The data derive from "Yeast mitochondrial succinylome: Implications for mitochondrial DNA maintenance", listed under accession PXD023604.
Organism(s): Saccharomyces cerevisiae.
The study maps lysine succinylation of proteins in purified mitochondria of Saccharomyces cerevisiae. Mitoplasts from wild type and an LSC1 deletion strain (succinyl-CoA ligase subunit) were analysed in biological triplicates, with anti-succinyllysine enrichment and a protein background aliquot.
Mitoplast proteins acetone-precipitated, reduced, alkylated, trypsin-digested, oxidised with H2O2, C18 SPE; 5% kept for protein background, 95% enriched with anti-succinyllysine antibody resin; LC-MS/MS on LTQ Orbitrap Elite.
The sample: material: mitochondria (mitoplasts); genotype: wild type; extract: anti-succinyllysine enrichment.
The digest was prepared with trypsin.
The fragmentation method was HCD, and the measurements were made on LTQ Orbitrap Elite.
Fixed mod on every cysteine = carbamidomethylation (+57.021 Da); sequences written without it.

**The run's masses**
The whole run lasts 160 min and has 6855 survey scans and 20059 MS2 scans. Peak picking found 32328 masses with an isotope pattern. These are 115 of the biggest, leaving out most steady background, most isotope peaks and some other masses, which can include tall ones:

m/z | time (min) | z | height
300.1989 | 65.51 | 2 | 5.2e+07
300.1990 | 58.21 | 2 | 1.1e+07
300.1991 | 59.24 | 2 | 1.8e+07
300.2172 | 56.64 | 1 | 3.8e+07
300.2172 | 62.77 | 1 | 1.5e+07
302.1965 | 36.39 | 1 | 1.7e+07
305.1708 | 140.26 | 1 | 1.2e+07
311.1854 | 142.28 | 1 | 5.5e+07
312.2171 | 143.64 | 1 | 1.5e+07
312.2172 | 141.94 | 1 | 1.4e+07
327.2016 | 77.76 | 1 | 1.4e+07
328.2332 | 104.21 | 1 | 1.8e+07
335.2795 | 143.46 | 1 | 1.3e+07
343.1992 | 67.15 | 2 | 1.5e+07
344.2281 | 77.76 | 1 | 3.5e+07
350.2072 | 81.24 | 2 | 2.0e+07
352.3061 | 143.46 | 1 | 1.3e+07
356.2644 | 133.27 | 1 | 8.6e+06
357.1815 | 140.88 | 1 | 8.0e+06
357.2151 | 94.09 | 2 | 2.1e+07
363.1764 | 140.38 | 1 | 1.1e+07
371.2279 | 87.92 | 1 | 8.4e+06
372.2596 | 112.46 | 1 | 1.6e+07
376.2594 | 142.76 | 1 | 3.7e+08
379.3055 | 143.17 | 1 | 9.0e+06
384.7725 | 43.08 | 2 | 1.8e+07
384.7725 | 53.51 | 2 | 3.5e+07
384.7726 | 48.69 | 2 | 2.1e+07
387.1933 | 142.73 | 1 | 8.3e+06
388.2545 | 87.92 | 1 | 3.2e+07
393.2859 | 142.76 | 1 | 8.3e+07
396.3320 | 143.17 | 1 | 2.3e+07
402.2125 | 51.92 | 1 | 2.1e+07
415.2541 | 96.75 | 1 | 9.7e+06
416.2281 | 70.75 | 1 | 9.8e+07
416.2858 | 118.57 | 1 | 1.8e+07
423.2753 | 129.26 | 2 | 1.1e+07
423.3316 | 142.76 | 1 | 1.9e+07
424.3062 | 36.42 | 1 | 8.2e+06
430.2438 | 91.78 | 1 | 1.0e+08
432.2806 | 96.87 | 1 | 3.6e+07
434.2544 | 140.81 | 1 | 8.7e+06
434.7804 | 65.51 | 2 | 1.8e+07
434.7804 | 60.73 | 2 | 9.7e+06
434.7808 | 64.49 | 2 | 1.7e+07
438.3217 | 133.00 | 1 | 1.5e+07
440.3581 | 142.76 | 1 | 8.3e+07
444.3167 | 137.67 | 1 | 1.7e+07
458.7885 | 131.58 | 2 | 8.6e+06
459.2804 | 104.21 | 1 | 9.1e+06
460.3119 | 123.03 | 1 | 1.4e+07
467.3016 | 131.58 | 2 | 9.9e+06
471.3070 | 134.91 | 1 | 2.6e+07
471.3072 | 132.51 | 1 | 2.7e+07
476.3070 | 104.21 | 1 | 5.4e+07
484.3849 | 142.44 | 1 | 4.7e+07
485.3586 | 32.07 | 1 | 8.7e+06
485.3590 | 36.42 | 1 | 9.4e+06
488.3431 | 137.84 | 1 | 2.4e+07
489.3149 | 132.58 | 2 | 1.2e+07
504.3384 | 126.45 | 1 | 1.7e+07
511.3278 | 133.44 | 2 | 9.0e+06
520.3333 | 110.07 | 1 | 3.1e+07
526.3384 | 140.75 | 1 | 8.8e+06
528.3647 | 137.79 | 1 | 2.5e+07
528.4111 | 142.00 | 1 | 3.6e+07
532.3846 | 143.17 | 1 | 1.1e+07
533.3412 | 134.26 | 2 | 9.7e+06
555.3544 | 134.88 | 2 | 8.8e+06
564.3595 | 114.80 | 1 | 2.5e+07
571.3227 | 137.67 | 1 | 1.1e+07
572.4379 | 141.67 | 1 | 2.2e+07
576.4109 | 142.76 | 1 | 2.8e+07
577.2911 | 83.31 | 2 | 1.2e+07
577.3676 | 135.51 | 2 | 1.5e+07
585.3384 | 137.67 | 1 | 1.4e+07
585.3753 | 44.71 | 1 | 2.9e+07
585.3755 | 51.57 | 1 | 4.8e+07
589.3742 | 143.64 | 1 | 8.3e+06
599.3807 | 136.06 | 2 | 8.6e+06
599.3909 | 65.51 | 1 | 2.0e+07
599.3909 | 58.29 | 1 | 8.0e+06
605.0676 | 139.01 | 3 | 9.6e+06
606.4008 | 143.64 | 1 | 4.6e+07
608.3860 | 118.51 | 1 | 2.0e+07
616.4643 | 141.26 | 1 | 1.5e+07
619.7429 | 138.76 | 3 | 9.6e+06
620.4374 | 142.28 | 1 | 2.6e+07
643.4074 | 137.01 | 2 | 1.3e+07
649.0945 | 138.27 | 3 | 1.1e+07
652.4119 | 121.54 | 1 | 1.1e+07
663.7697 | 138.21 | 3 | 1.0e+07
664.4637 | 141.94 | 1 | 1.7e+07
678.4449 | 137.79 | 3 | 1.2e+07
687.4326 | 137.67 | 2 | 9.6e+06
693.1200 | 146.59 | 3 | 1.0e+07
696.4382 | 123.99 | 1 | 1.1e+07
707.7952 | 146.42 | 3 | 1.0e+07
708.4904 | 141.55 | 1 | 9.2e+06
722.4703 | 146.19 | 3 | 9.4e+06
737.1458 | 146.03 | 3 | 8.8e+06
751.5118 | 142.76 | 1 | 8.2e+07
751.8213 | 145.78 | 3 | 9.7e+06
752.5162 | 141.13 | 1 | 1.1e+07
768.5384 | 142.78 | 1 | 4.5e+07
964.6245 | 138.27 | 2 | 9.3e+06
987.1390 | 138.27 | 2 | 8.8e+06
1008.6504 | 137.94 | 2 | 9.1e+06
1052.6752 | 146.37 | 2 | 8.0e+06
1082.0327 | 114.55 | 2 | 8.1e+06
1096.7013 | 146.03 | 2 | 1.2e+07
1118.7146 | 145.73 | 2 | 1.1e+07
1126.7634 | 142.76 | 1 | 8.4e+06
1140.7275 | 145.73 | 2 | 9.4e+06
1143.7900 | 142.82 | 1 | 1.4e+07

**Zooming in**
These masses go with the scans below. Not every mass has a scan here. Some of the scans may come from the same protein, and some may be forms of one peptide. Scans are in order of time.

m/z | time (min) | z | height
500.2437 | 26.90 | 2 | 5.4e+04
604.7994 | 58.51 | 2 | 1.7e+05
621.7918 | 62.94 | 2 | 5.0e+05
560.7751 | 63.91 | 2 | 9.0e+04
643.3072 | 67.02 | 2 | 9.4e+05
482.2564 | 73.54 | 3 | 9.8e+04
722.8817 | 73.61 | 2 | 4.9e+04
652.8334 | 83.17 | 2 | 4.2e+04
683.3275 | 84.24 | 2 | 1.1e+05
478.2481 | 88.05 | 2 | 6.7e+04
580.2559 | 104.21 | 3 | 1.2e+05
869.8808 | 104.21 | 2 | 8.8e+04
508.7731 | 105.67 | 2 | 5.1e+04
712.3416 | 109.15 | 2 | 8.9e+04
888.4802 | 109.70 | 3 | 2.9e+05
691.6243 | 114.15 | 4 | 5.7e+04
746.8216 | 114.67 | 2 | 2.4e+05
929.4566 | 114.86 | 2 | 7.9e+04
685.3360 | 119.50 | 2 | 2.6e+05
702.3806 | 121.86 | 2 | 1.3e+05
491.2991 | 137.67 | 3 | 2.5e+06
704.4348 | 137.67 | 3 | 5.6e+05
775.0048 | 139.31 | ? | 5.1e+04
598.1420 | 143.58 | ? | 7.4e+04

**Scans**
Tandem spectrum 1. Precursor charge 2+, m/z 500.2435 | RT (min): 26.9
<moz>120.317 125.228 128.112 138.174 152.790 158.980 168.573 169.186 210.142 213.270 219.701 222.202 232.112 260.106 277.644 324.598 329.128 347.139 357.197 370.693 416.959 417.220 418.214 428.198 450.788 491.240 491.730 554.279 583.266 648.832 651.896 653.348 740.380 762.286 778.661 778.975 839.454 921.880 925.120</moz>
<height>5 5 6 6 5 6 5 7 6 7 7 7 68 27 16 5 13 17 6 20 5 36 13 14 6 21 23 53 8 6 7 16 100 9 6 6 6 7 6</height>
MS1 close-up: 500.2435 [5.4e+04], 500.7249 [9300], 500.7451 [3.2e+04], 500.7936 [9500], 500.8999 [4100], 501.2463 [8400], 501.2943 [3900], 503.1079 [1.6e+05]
Peak assignments:
mz,ion
417.220,y4
554.279,y5
277.644,y5++
653.348,y6
740.380,y7
370.693,y7++
839.454,y8
260.106,b2
347.139,b3
583.266,b5
329.128,b3-H2O
428.198,b4-H2O
232.112,a2
491.240,p-H2O++
491.730,p-NH3++
Best hit: CVSVHGANR
Confidence in the match: 0.99

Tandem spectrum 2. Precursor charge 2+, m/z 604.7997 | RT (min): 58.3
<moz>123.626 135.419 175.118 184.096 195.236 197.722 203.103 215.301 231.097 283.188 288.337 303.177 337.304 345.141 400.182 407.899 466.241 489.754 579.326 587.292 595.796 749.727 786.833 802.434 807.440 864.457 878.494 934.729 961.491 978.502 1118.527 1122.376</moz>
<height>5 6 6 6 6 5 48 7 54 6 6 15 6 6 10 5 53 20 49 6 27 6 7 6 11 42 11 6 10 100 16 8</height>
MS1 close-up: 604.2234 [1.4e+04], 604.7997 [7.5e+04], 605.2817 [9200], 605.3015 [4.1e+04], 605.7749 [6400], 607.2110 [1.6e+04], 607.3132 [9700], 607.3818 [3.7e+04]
Peak assignments:
mz,ion
175.118,y1
303.177,y2
466.241,y3
579.326,y4
807.440,y5
864.457,y6
978.502,y7
489.754,y7++
231.097,b2
345.141,b3
203.103,a2
595.796,p-H2O++
400.182,int NGK[Succinyl]
Best hit: TENGK[Succinyl]IYQR
Confidence in the match: 0.99

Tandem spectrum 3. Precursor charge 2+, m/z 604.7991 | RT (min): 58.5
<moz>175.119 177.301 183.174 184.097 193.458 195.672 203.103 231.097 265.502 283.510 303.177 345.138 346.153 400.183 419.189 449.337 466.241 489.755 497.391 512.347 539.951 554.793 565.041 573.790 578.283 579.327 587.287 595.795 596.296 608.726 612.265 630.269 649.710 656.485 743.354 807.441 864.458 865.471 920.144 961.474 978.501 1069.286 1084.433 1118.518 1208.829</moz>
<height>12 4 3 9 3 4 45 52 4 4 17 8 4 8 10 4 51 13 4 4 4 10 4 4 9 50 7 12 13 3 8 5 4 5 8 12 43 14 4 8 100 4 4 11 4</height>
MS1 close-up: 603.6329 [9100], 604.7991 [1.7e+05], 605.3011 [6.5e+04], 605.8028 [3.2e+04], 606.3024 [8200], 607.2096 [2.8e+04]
The same precursor as scan 2 and at about the same time. Recurring here: that scan's y1, y2, y3, y4, y5, y6, y7 and y7++.
Peak assignments:
mz,ion
175.119,y1
303.177,y2
466.241,y3
579.327,y4
807.441,y5
864.458,y6
978.501,y7
489.755,y7++
231.097,b2
345.138,b3
630.269,b5
743.354,b6
961.474,y7-NH3
612.265,b5-H2O
203.103,a2
595.795,p-H2O++
400.183,int NGK[Succinyl]
596.296,p-H2O++ M+1
Best hit: TENGK[Succinyl]IYQR
Confidence in the match: 0.99

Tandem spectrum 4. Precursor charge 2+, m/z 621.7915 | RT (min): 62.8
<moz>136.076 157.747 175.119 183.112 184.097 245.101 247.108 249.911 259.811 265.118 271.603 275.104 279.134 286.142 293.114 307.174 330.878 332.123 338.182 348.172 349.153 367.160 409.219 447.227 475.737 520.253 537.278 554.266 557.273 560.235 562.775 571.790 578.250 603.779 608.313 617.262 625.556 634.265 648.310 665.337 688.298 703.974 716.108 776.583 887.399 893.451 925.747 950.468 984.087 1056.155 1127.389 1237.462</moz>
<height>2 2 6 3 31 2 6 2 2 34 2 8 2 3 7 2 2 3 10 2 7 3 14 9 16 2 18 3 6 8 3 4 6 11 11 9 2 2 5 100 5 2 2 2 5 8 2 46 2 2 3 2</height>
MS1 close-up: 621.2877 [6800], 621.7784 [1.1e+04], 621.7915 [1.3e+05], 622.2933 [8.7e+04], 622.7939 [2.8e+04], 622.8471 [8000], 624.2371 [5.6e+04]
Peak assignments:
mz,ion
175.119,y1
338.182,y2
409.219,y3
537.278,y4
608.313,y5
665.337,y6
893.451,y7
447.227,y7++
950.468,y8
475.737,y8++
557.273,y9++
293.114,b2
578.250,b4
520.253,y4-NH3
648.310,y6-NH3
275.104,b2-H2O
332.123,b3-H2O
560.235,b4-H2O
617.262,b5-H2O
688.298,b6-H2O
887.399,b8-H2O
265.118,a2
286.142,int GK[Succinyl]
136.076,immonium Y
Best hit: EYGK[Succinyl]GAQAYR
Confidence in the match: 0.99

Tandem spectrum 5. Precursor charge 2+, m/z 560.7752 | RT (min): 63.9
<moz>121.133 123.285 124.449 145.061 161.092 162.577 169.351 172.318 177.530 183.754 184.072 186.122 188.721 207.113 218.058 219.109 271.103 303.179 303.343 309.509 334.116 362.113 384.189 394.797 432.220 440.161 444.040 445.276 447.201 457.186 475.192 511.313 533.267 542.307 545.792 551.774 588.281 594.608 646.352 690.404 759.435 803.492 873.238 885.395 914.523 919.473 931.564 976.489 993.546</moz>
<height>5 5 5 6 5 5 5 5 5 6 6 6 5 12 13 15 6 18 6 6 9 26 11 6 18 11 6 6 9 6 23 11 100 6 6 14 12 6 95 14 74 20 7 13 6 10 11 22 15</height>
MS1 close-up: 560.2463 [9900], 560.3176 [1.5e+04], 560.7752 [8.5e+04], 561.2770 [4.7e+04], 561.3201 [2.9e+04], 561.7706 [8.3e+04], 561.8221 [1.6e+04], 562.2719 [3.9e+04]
Peak assignments:
mz,ion
303.179,y3
432.220,y4
533.267,y5
646.352,y6
759.435,y7
919.473,y8
976.489,y9
145.061,b2
362.113,b4
475.192,b5
588.281,b6
184.072,b3-H2O
457.186,b5-H2O
334.116,a4
447.201,a5
551.774,p-H2O++
218.058,int GC
Best hit: GSGCLITEGAR
Confidence in the match: 0.99

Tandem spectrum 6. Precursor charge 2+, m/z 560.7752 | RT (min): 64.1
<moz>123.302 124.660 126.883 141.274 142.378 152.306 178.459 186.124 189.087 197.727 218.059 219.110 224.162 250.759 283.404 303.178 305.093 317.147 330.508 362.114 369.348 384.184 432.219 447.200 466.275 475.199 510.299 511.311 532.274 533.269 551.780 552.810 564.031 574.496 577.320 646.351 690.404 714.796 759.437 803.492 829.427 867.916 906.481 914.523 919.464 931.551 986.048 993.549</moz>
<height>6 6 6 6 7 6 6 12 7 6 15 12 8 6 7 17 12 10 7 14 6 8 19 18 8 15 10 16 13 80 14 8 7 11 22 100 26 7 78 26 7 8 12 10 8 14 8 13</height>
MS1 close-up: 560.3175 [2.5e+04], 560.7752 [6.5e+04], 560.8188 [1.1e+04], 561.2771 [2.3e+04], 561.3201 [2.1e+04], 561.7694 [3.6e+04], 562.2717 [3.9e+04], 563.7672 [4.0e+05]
Same precursor as scan 5 and at about the same time. The peaks in common include that scan's b4, b5, y3, y4, y5, y6, y7 and y8.
Peak assignments:
mz,ion
303.178,y3
432.219,y4
533.269,y5
646.351,y6
759.437,y7
919.464,y8
362.114,b4
475.199,b5
447.200,a5
218.059,int GC
305.093,int SGC
Best hit: GSGCLITEGAR
Confidence in the match: 0.99

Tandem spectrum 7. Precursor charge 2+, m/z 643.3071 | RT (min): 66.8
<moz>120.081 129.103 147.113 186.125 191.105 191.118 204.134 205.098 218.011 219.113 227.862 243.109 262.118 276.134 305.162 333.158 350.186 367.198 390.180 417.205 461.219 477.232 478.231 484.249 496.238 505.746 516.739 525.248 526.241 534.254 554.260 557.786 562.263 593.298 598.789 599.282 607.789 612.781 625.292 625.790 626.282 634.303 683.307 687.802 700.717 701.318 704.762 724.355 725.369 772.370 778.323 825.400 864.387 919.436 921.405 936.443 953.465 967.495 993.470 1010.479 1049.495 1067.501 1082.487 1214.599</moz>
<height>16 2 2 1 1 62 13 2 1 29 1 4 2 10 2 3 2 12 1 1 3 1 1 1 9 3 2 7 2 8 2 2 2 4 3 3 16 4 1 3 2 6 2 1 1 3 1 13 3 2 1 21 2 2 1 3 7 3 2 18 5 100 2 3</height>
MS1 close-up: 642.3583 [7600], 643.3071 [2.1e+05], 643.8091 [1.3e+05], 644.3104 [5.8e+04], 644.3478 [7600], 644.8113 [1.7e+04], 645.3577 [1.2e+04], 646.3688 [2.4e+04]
Peak assignments:
mz,ion
147.113,y1
204.134,y2
367.198,y3
496.238,y4
724.355,y5
825.400,y6
953.465,y7
477.232,y7++
1010.479,y8
505.746,y8++
1067.501,y9
534.254,y9++
607.789,y10++
219.113,b2
276.134,b3
333.158,b4
461.219,b5
562.263,b6
1082.487,b9
129.103,y1-H2O
186.125,y2-H2O
478.231,y4-H2O
1049.495,y9-H2O
525.248,y9-H2O++
598.789,y10-H2O++
599.282,y10-NH3++
772.370,b7-H2O
191.118,a2
305.162,a4
634.303,p-H2O++
205.098,int FG
243.109,int GGQ
262.118,int FGG
390.180,int FGGQ
120.081,immonium F
Best hit: AFGGQTK[Succinyl]EYGK
Confidence in the match: 0.99

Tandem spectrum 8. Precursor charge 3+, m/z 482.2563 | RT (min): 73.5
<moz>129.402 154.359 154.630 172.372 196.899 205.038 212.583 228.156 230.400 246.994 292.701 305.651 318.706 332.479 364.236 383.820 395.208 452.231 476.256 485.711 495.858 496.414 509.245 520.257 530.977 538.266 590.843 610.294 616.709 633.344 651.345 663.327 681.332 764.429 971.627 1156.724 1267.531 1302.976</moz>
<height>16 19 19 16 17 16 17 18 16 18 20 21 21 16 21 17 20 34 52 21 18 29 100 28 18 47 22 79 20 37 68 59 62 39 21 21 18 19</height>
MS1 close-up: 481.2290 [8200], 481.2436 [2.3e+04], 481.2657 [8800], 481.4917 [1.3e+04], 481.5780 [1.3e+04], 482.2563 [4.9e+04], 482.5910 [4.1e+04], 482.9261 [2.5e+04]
Peak assignments:
mz,ion
395.208,y3
452.231,y4
509.245,y5
610.294,y6
305.651,y6++
681.332,y7
538.266,b4
651.345,b5
764.429,b6
663.327,y7-H2O
520.257,b4-H2O
633.344,b5-H2O
476.256,p-H2O+++
Best hit: AHK[Succinyl]TIIATGGYGR
Confidence in the match: 0.99

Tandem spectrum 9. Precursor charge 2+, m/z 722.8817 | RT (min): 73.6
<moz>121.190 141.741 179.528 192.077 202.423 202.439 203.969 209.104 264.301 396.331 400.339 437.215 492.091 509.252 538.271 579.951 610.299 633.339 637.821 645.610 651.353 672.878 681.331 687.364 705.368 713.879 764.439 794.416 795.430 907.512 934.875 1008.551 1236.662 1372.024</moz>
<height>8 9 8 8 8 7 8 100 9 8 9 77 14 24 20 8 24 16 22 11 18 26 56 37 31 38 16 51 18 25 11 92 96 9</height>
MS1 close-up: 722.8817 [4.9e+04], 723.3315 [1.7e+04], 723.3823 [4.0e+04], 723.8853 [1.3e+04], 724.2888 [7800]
The same neutral mass as scan 8, at another charge and at about the same time. The peaks in common include scan 8's b4, b5, b6, y5, y6 and y7.
Peak assignments:
mz,ion
509.252,y5
610.299,y6
681.331,y7
794.416,y8
907.512,y9
1008.551,y10
1236.662,y11
687.364,y12++
209.104,b2
437.215,b3
538.271,b4
651.353,b5
764.439,b6
633.339,b5-H2O
713.879,p-H2O++
Best hit: AHK[Succinyl]TIIATGGYGR
Confidence in the match: 0.99

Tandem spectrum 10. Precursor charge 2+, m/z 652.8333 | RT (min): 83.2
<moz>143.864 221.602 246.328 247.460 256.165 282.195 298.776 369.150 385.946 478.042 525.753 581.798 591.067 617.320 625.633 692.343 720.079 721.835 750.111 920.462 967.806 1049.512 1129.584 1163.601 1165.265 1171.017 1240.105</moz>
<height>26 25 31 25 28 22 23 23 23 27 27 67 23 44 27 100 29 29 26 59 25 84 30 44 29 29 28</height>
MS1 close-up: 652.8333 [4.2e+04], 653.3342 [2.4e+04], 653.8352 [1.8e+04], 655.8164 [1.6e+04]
Peak assignments:
mz,ion
692.343,y6
920.462,y7
1049.512,y8
581.798,y9++
617.320,y10++
256.165,b3
Best hit: AALEK[Succinyl]SLEDTK
Confidence in the match: 0.85
Other contenders: AALEKSLEDTK[Succinyl] (prob. 0.15)

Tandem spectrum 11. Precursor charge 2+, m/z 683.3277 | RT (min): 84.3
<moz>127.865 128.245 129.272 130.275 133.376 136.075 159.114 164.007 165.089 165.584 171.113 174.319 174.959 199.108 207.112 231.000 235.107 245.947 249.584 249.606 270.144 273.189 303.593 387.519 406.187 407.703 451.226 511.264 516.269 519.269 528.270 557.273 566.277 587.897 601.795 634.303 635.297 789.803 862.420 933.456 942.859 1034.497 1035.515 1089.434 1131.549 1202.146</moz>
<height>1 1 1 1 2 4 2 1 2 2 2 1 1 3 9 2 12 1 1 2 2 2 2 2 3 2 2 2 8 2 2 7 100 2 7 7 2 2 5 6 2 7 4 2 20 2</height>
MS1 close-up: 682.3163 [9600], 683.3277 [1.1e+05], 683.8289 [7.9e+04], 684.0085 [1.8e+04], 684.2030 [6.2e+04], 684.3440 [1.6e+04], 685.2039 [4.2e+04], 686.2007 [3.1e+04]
Peak assignments:
mz,ion
406.187,y3
519.269,y4
634.303,y5
862.420,y6
933.456,y7
1034.497,y8
1131.549,y9
566.277,y9++
601.795,y10++
235.107,b2
557.273,y9-H2O++
207.112,a2
171.113,int PT-CO
199.108,int PT
270.144,int APT
528.270,int AK[Succinyl]DL
136.075,immonium Y
Best hit: YAPTAK[Succinyl]DLACR
Confidence in the match: 0.99

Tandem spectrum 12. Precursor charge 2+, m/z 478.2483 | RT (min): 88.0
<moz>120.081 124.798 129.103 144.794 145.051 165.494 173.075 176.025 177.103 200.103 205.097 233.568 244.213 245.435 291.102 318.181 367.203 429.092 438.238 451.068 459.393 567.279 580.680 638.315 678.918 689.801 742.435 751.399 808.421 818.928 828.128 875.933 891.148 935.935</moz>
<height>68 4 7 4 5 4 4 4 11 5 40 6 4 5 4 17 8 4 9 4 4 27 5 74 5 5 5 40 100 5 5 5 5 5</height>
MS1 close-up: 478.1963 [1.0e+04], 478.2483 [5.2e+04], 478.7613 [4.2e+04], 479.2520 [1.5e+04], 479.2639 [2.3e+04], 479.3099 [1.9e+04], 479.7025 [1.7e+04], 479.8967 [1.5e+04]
Peak assignments:
mz,ion
438.238,y4
567.279,y5
638.315,y6
751.399,y7
808.421,y8
205.097,b2
318.181,b3
129.103,y1-H2O
177.103,a2
120.081,immonium F
Best hit: FGLAEAGYK
Confidence in the match: 0.99

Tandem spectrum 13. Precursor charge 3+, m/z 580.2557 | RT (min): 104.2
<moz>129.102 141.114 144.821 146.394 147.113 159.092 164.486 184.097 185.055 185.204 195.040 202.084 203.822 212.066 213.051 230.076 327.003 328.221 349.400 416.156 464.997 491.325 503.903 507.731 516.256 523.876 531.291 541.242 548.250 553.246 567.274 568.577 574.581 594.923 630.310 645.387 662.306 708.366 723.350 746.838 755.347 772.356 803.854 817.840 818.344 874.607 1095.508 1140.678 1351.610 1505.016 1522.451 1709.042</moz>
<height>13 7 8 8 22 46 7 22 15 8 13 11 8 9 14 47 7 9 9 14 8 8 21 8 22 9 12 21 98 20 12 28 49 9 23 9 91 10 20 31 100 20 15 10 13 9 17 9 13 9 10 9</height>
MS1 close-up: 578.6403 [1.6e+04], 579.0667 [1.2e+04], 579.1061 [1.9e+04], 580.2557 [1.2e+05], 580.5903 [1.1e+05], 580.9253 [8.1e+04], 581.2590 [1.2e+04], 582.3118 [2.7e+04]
Peak assignments:
mz,ion
147.113,y1
772.356,y6
548.250,y8++
662.306,y9++
755.347,y10++
503.903,y10+++
230.076,b2
416.156,b3
129.102,y1-H2O
630.310,y9-CH4SO++
723.350,y10-CH4SO++
746.838,y10-NH3++
803.854,y11-NH3++
212.066,b2-H2O
213.051,b2-NH3
202.084,a2
574.581,p-NH3+++
159.092,immonium W
Best hit: DNWK[Succinyl]WHM[Oxidation]YDTVK
Confidence in the match: 0.90

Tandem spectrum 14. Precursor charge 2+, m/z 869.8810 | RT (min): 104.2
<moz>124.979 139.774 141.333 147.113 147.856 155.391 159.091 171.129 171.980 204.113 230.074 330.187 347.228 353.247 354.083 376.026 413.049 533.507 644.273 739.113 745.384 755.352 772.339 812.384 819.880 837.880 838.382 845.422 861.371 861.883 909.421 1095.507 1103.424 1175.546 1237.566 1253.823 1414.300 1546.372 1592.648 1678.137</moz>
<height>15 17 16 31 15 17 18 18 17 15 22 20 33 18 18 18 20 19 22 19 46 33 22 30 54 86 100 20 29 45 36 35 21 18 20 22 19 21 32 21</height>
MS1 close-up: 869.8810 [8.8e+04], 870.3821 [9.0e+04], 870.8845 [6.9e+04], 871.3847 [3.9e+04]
The same neutral mass as scan 13, in a different charge state and at about the same time. Recurring here: scan 13's b2, y1 and y10++.
Peak assignments:
mz,ion
147.113,y1
347.228,y3
909.421,y7
1095.507,y8
755.352,y10++
812.384,y11++
230.074,b2
644.273,b4
1592.648,b11
845.422,y7-CH4SO
837.880,p-CH4SO++
861.371,p-NH3++
159.091,immonium W
838.382,p-CH4SO++ M+1
Best hit: DNWK[Succinyl]WHM[Oxidation]YDTVK
Confidence in the match: 0.90

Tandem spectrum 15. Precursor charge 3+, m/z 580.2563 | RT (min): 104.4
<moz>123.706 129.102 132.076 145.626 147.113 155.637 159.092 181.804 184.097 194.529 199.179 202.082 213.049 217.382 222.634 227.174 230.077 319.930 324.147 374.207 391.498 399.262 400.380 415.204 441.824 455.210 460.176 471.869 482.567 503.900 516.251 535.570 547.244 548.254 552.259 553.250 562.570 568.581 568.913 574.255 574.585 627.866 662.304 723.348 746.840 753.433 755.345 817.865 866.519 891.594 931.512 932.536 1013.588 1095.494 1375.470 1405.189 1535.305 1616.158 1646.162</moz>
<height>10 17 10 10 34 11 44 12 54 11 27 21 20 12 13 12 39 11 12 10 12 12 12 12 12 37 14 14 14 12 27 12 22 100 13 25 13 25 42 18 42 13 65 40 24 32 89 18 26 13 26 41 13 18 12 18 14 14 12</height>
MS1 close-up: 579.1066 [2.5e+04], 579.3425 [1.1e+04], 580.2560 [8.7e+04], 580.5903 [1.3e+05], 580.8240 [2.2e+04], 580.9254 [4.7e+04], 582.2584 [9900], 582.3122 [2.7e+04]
Same neutral mass as scan 14, at another charge and at about the same time. Shared peaks include scan 14's b2, y1, y8 and y10++.
Peak assignments:
mz,ion
147.113,y1
455.210,y7++
1095.494,y8
548.254,y8++
662.304,y9++
755.345,y10++
503.900,y10+++
230.077,b2
129.102,y1-H2O
516.251,y8-CH4SO++
723.348,y10-CH4SO++
746.840,y10-NH3++
213.049,b2-NH3
202.082,a2
574.255,p-H2O+++
574.585,p-NH3+++
324.147,int WH
552.259,int K[Succinyl]WH
159.092,immonium W
Best hit: DNWK[Succinyl]WHM[Oxidation]YDTVK
Confidence in the match: 0.90

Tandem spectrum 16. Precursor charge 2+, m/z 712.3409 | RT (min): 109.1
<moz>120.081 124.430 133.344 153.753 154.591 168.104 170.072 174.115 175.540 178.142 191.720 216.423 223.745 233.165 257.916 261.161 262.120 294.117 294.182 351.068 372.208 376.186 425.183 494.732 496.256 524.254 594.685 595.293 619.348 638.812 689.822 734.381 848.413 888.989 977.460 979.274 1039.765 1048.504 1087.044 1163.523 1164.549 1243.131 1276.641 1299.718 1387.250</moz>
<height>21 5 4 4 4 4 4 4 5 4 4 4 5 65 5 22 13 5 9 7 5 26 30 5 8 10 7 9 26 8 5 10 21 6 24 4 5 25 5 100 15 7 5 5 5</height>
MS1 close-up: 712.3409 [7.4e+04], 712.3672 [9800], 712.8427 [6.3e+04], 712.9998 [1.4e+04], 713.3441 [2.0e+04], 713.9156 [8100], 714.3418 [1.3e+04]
Peak assignments:
mz,ion
294.182,y2
619.348,y5
734.381,y6
848.413,y7
977.460,y8
1048.504,y9
1163.523,y10
638.812,y11++
261.161,b2
376.186,b3
233.165,a2
120.081,immonium F
Best hit: FLDAENDPEVFK
Confidence in the match: 0.99

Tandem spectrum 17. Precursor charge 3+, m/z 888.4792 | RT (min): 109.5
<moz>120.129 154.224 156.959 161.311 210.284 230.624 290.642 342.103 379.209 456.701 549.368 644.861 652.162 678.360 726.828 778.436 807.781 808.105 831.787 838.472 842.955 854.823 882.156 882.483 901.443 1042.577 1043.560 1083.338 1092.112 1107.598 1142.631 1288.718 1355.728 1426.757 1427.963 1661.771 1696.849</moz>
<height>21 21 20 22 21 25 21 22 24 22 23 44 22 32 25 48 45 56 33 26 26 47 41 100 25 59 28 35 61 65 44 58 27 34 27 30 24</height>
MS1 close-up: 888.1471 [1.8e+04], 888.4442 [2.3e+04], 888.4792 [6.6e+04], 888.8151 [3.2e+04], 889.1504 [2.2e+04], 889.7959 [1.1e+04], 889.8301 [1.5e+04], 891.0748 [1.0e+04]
Peak assignments:
mz,ion
1288.718,y11
644.861,y11++
778.436,y14++
1042.577,y19++
1092.112,y20++
1142.631,y21++
807.781,y22+++
379.209,b4
1107.598,b11
882.156,p-H2O+++
882.483,p-NH3+++
Best hit: AVAHTVADTLQPGLPHKPLPSDLGK[Succinyl] at M+1
Confidence in the match: 0.40
Other contenders: something else (prob. 0.60)

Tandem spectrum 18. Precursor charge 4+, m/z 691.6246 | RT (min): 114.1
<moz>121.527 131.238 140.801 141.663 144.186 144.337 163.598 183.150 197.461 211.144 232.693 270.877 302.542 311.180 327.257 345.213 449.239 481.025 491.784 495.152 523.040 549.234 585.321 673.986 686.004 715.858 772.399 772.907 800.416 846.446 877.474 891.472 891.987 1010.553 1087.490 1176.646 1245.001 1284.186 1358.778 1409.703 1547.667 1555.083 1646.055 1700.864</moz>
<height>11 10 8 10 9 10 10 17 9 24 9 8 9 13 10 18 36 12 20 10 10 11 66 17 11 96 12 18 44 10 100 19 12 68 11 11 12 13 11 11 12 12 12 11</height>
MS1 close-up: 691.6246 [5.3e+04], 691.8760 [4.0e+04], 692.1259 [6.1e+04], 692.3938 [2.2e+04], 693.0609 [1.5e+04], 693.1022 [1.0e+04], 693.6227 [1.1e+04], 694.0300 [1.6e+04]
Peak assignments:
mz,ion
345.213,y3
715.858,y13++
772.399,y14++
877.474,y16++
585.321,y16+++
800.416,b8
449.239,b9++
1010.553,b10
183.150,int PI-CO
211.144,int PI
772.907,y14++ M+1
Best hit: AGVDVTKEPIPIIPTVHYNM[Oxidation]GGIPTK
Confidence in the match: 0.60
Other contenders: something else (prob. 0.40)

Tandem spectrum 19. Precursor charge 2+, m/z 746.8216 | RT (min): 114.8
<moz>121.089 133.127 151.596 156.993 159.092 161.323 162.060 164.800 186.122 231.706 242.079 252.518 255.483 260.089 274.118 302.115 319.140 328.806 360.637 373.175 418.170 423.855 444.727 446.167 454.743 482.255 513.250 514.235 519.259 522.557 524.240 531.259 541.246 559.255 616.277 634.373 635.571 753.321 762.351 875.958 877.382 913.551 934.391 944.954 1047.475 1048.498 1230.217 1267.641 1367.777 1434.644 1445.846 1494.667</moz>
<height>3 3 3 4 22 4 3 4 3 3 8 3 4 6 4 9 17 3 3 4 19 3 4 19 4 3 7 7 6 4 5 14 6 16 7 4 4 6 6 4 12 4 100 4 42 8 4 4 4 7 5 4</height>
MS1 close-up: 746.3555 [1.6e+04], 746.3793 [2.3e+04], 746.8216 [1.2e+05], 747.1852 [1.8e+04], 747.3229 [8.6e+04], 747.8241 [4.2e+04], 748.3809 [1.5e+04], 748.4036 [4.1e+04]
Peak assignments:
mz,ion
319.140,y2
519.259,y4
762.351,y6
877.382,y7
934.391,y8
1047.475,y9
524.240,y9++
260.089,b3
446.167,b4
559.255,b5
616.277,b6
242.079,b3-H2O
541.246,b5-H2O
531.259,a5
274.118,int DW-CO
302.115,int DW
159.092,immonium W
Best hit: GSDWLGDQDSIHY
Confidence in the match: 0.99

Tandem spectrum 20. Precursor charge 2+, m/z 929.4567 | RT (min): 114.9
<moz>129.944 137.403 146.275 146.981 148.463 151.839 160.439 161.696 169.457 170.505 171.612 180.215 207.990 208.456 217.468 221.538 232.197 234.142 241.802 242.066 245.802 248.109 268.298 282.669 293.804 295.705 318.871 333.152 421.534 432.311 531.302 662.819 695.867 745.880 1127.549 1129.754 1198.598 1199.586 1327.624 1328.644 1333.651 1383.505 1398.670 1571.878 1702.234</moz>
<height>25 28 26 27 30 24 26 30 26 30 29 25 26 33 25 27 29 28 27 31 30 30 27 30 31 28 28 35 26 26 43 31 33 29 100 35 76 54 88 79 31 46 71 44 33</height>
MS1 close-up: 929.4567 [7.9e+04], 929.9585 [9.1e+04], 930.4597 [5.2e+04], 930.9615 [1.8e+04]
Peak assignments:
mz,ion
1127.549,y9
1198.598,y10
1327.624,y11
1398.670,y12
531.302,b6
Best hit: AAFGLAEAGYKTACISK[Succinyl]
Confidence in the match: 0.45
Other contenders: AAFGLAEAGYK[Succinyl]TACISK (prob. 0.30); AAFGLAEAGYK[Succinyl]TACLSK (prob. 0.10)

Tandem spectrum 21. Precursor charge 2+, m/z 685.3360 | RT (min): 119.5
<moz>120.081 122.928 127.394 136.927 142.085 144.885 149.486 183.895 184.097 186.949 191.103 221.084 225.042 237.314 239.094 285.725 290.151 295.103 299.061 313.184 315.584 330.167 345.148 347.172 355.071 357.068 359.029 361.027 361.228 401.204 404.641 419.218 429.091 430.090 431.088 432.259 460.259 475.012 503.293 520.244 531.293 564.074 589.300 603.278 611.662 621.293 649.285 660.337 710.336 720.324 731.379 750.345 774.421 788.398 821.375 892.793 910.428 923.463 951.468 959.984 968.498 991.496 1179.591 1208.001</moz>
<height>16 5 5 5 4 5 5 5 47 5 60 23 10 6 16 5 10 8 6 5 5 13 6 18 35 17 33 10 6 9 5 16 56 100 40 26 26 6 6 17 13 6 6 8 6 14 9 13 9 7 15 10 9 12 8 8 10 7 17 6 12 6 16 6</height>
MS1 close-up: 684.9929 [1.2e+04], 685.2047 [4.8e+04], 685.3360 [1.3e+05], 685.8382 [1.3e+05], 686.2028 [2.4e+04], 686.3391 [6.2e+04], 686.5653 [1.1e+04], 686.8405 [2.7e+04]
Peak assignments:
mz,ion
191.103,y2
419.218,y3
710.336,y6
910.428,y8
290.151,b3
347.172,b4
460.259,b5
531.293,b6
660.337,b7
731.379,b8
788.398,b9
951.468,b10
1179.591,b11
401.204,y3-H2O
621.293,y5-H2O
821.375,y7-H2O
923.463,a10
520.244,int AGYK[Succinyl]
120.081,immonium F
Best hit: AAFGLAEAGYK[Succinyl]TA
Confidence in the match: 0.90

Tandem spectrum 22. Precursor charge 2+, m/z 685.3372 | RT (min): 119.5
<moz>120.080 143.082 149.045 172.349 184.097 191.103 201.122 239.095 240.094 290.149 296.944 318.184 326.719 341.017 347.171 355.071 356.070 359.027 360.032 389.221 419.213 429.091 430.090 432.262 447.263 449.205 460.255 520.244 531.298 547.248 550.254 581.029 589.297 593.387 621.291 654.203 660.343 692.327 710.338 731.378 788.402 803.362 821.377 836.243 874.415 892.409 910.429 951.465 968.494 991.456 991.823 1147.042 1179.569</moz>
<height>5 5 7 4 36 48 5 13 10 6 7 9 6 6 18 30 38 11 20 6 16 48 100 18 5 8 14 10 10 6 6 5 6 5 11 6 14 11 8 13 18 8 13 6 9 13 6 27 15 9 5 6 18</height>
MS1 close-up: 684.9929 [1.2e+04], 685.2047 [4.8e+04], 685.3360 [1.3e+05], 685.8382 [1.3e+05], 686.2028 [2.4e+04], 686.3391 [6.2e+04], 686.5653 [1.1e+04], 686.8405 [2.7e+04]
Same precursor as scan 21 and at about the same time. Shared peaks include scan 21's b8, b9, b10, b11, y2, y3, y6 and y8.
Peak assignments:
mz,ion
191.103,y2
419.213,y3
710.338,y6
910.429,y8
143.082,b2
290.149,b3
347.171,b4
460.255,b5
531.298,b6
660.343,b7
731.378,b8
788.402,b9
951.465,b10
1179.569,b11
621.291,y5-H2O
692.327,y6-H2O
821.377,y7-H2O
892.409,y8-H2O
432.262,a5
318.184,int FGL
389.221,int AFGL
449.205,int GYK[Succinyl]
520.244,int AGYK[Succinyl]
550.254,int GYK[Succinyl]T
120.080,immonium F
Best hit: AAFGLAEAGYK[Succinyl]TA
Confidence in the match: 0.90

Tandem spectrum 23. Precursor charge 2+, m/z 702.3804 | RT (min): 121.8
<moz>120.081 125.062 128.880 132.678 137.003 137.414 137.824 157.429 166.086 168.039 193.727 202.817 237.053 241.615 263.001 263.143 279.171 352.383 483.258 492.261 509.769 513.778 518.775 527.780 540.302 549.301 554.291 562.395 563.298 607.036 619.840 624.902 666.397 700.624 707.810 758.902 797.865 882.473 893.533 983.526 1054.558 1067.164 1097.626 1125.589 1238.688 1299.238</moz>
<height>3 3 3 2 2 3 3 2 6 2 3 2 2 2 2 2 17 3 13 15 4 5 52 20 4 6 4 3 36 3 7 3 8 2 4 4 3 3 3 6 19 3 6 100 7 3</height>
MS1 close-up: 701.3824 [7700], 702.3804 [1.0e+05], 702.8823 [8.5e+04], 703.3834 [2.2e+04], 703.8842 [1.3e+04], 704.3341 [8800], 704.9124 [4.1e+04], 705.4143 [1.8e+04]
Peak assignments:
mz,ion
166.086,y1
279.171,y2
666.397,b6
882.473,b8
983.526,b9
492.261,b9++
1054.558,b10
527.780,b10++
1125.589,b11
563.298,b11++
1238.688,b12
619.840,b12++
483.258,b9-H2O++
518.775,b10-H2O++
554.291,b11-H2O++
120.081,immonium F
Best hit: ERLPGISETAAIF
Confidence in the match: 0.99

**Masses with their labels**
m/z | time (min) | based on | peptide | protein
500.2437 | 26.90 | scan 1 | CVSVHGANR | SDH1 (or a close relative)
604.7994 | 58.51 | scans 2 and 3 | TENGK[Succinyl]IYQR | SDH1
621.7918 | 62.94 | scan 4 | EYGK[Succinyl]GAQAYR | SDH1
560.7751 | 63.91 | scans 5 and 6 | GSGCLITEGAR | SDH1 (or a close relative)
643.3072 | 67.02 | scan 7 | AFGGQTK[Succinyl]EYGK | SDH1
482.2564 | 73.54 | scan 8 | AHK[Succinyl]TIIATGGYGR | SDH1
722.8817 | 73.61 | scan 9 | AHK[Succinyl]TIIATGGYGR | SDH1
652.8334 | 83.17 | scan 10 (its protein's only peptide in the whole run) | AALEK[Succinyl]SLEDTK (site uncertain) | KRT9 of Homo sapiens (or a close relative), a contaminant (rests on one peptide)
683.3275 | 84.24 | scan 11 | YAPTAK[Succinyl]DLACR | SDH1
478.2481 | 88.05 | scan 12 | FGLAEAGYK | SDH1 (or a close relative)
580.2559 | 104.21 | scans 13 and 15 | DNWK[Succinyl]WHM[Oxidation]YDTVK | SDH1
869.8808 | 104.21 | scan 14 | DNWK[Succinyl]WHM[Oxidation]YDTVK | SDH1
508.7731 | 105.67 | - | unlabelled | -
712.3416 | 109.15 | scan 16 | FLDAENDPEVFK | ALO1
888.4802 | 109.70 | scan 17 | AVAHTVADTLQPGLPHKPLPSDLGK[Succinyl] at M+1 (only a guess) | SDH1, if the peptide is right
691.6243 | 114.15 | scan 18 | AGVDVTKEPIPIIPTVHYNM[Oxidation]GGIPTK (uncertain) | SDH1, if the peptide is right
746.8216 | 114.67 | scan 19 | GSDWLGDQDSIHY | SDH1
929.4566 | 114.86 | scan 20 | AAFGLAEAGYKTACISK[Succinyl] (site uncertain) | SDH1 (or a close relative)
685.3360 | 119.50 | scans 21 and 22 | AAFGLAEAGYK[Succinyl]TA | SDH1 (or a close relative)
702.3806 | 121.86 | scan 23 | ERLPGISETAAIF | SDH1
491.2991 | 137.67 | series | likely a PEG-type polymer or detergent, in a series 44.026 Da apart in neutral mass | -
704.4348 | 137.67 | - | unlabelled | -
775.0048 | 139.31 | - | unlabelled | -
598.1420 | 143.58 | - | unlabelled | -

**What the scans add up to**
- Scans 1, 2, 3, 4, 5, 6, 7, 8, 9, 11, 12, 13, 14, 15, 19, 20, 21, 22 and 23: 13 peptides of Succinate dehydrogenase [ubiquinone] flavoprotein subunit, mitochondrial (SDH1, Q00711). These scans cover residues 67-83, 108-132, 154-179, 240-252, 293-303, 321-331, 369-381 and 436-444 of its 640 residues. 5 of the peptides could also come from a close relative. Scans 17 and 18 may belong here too.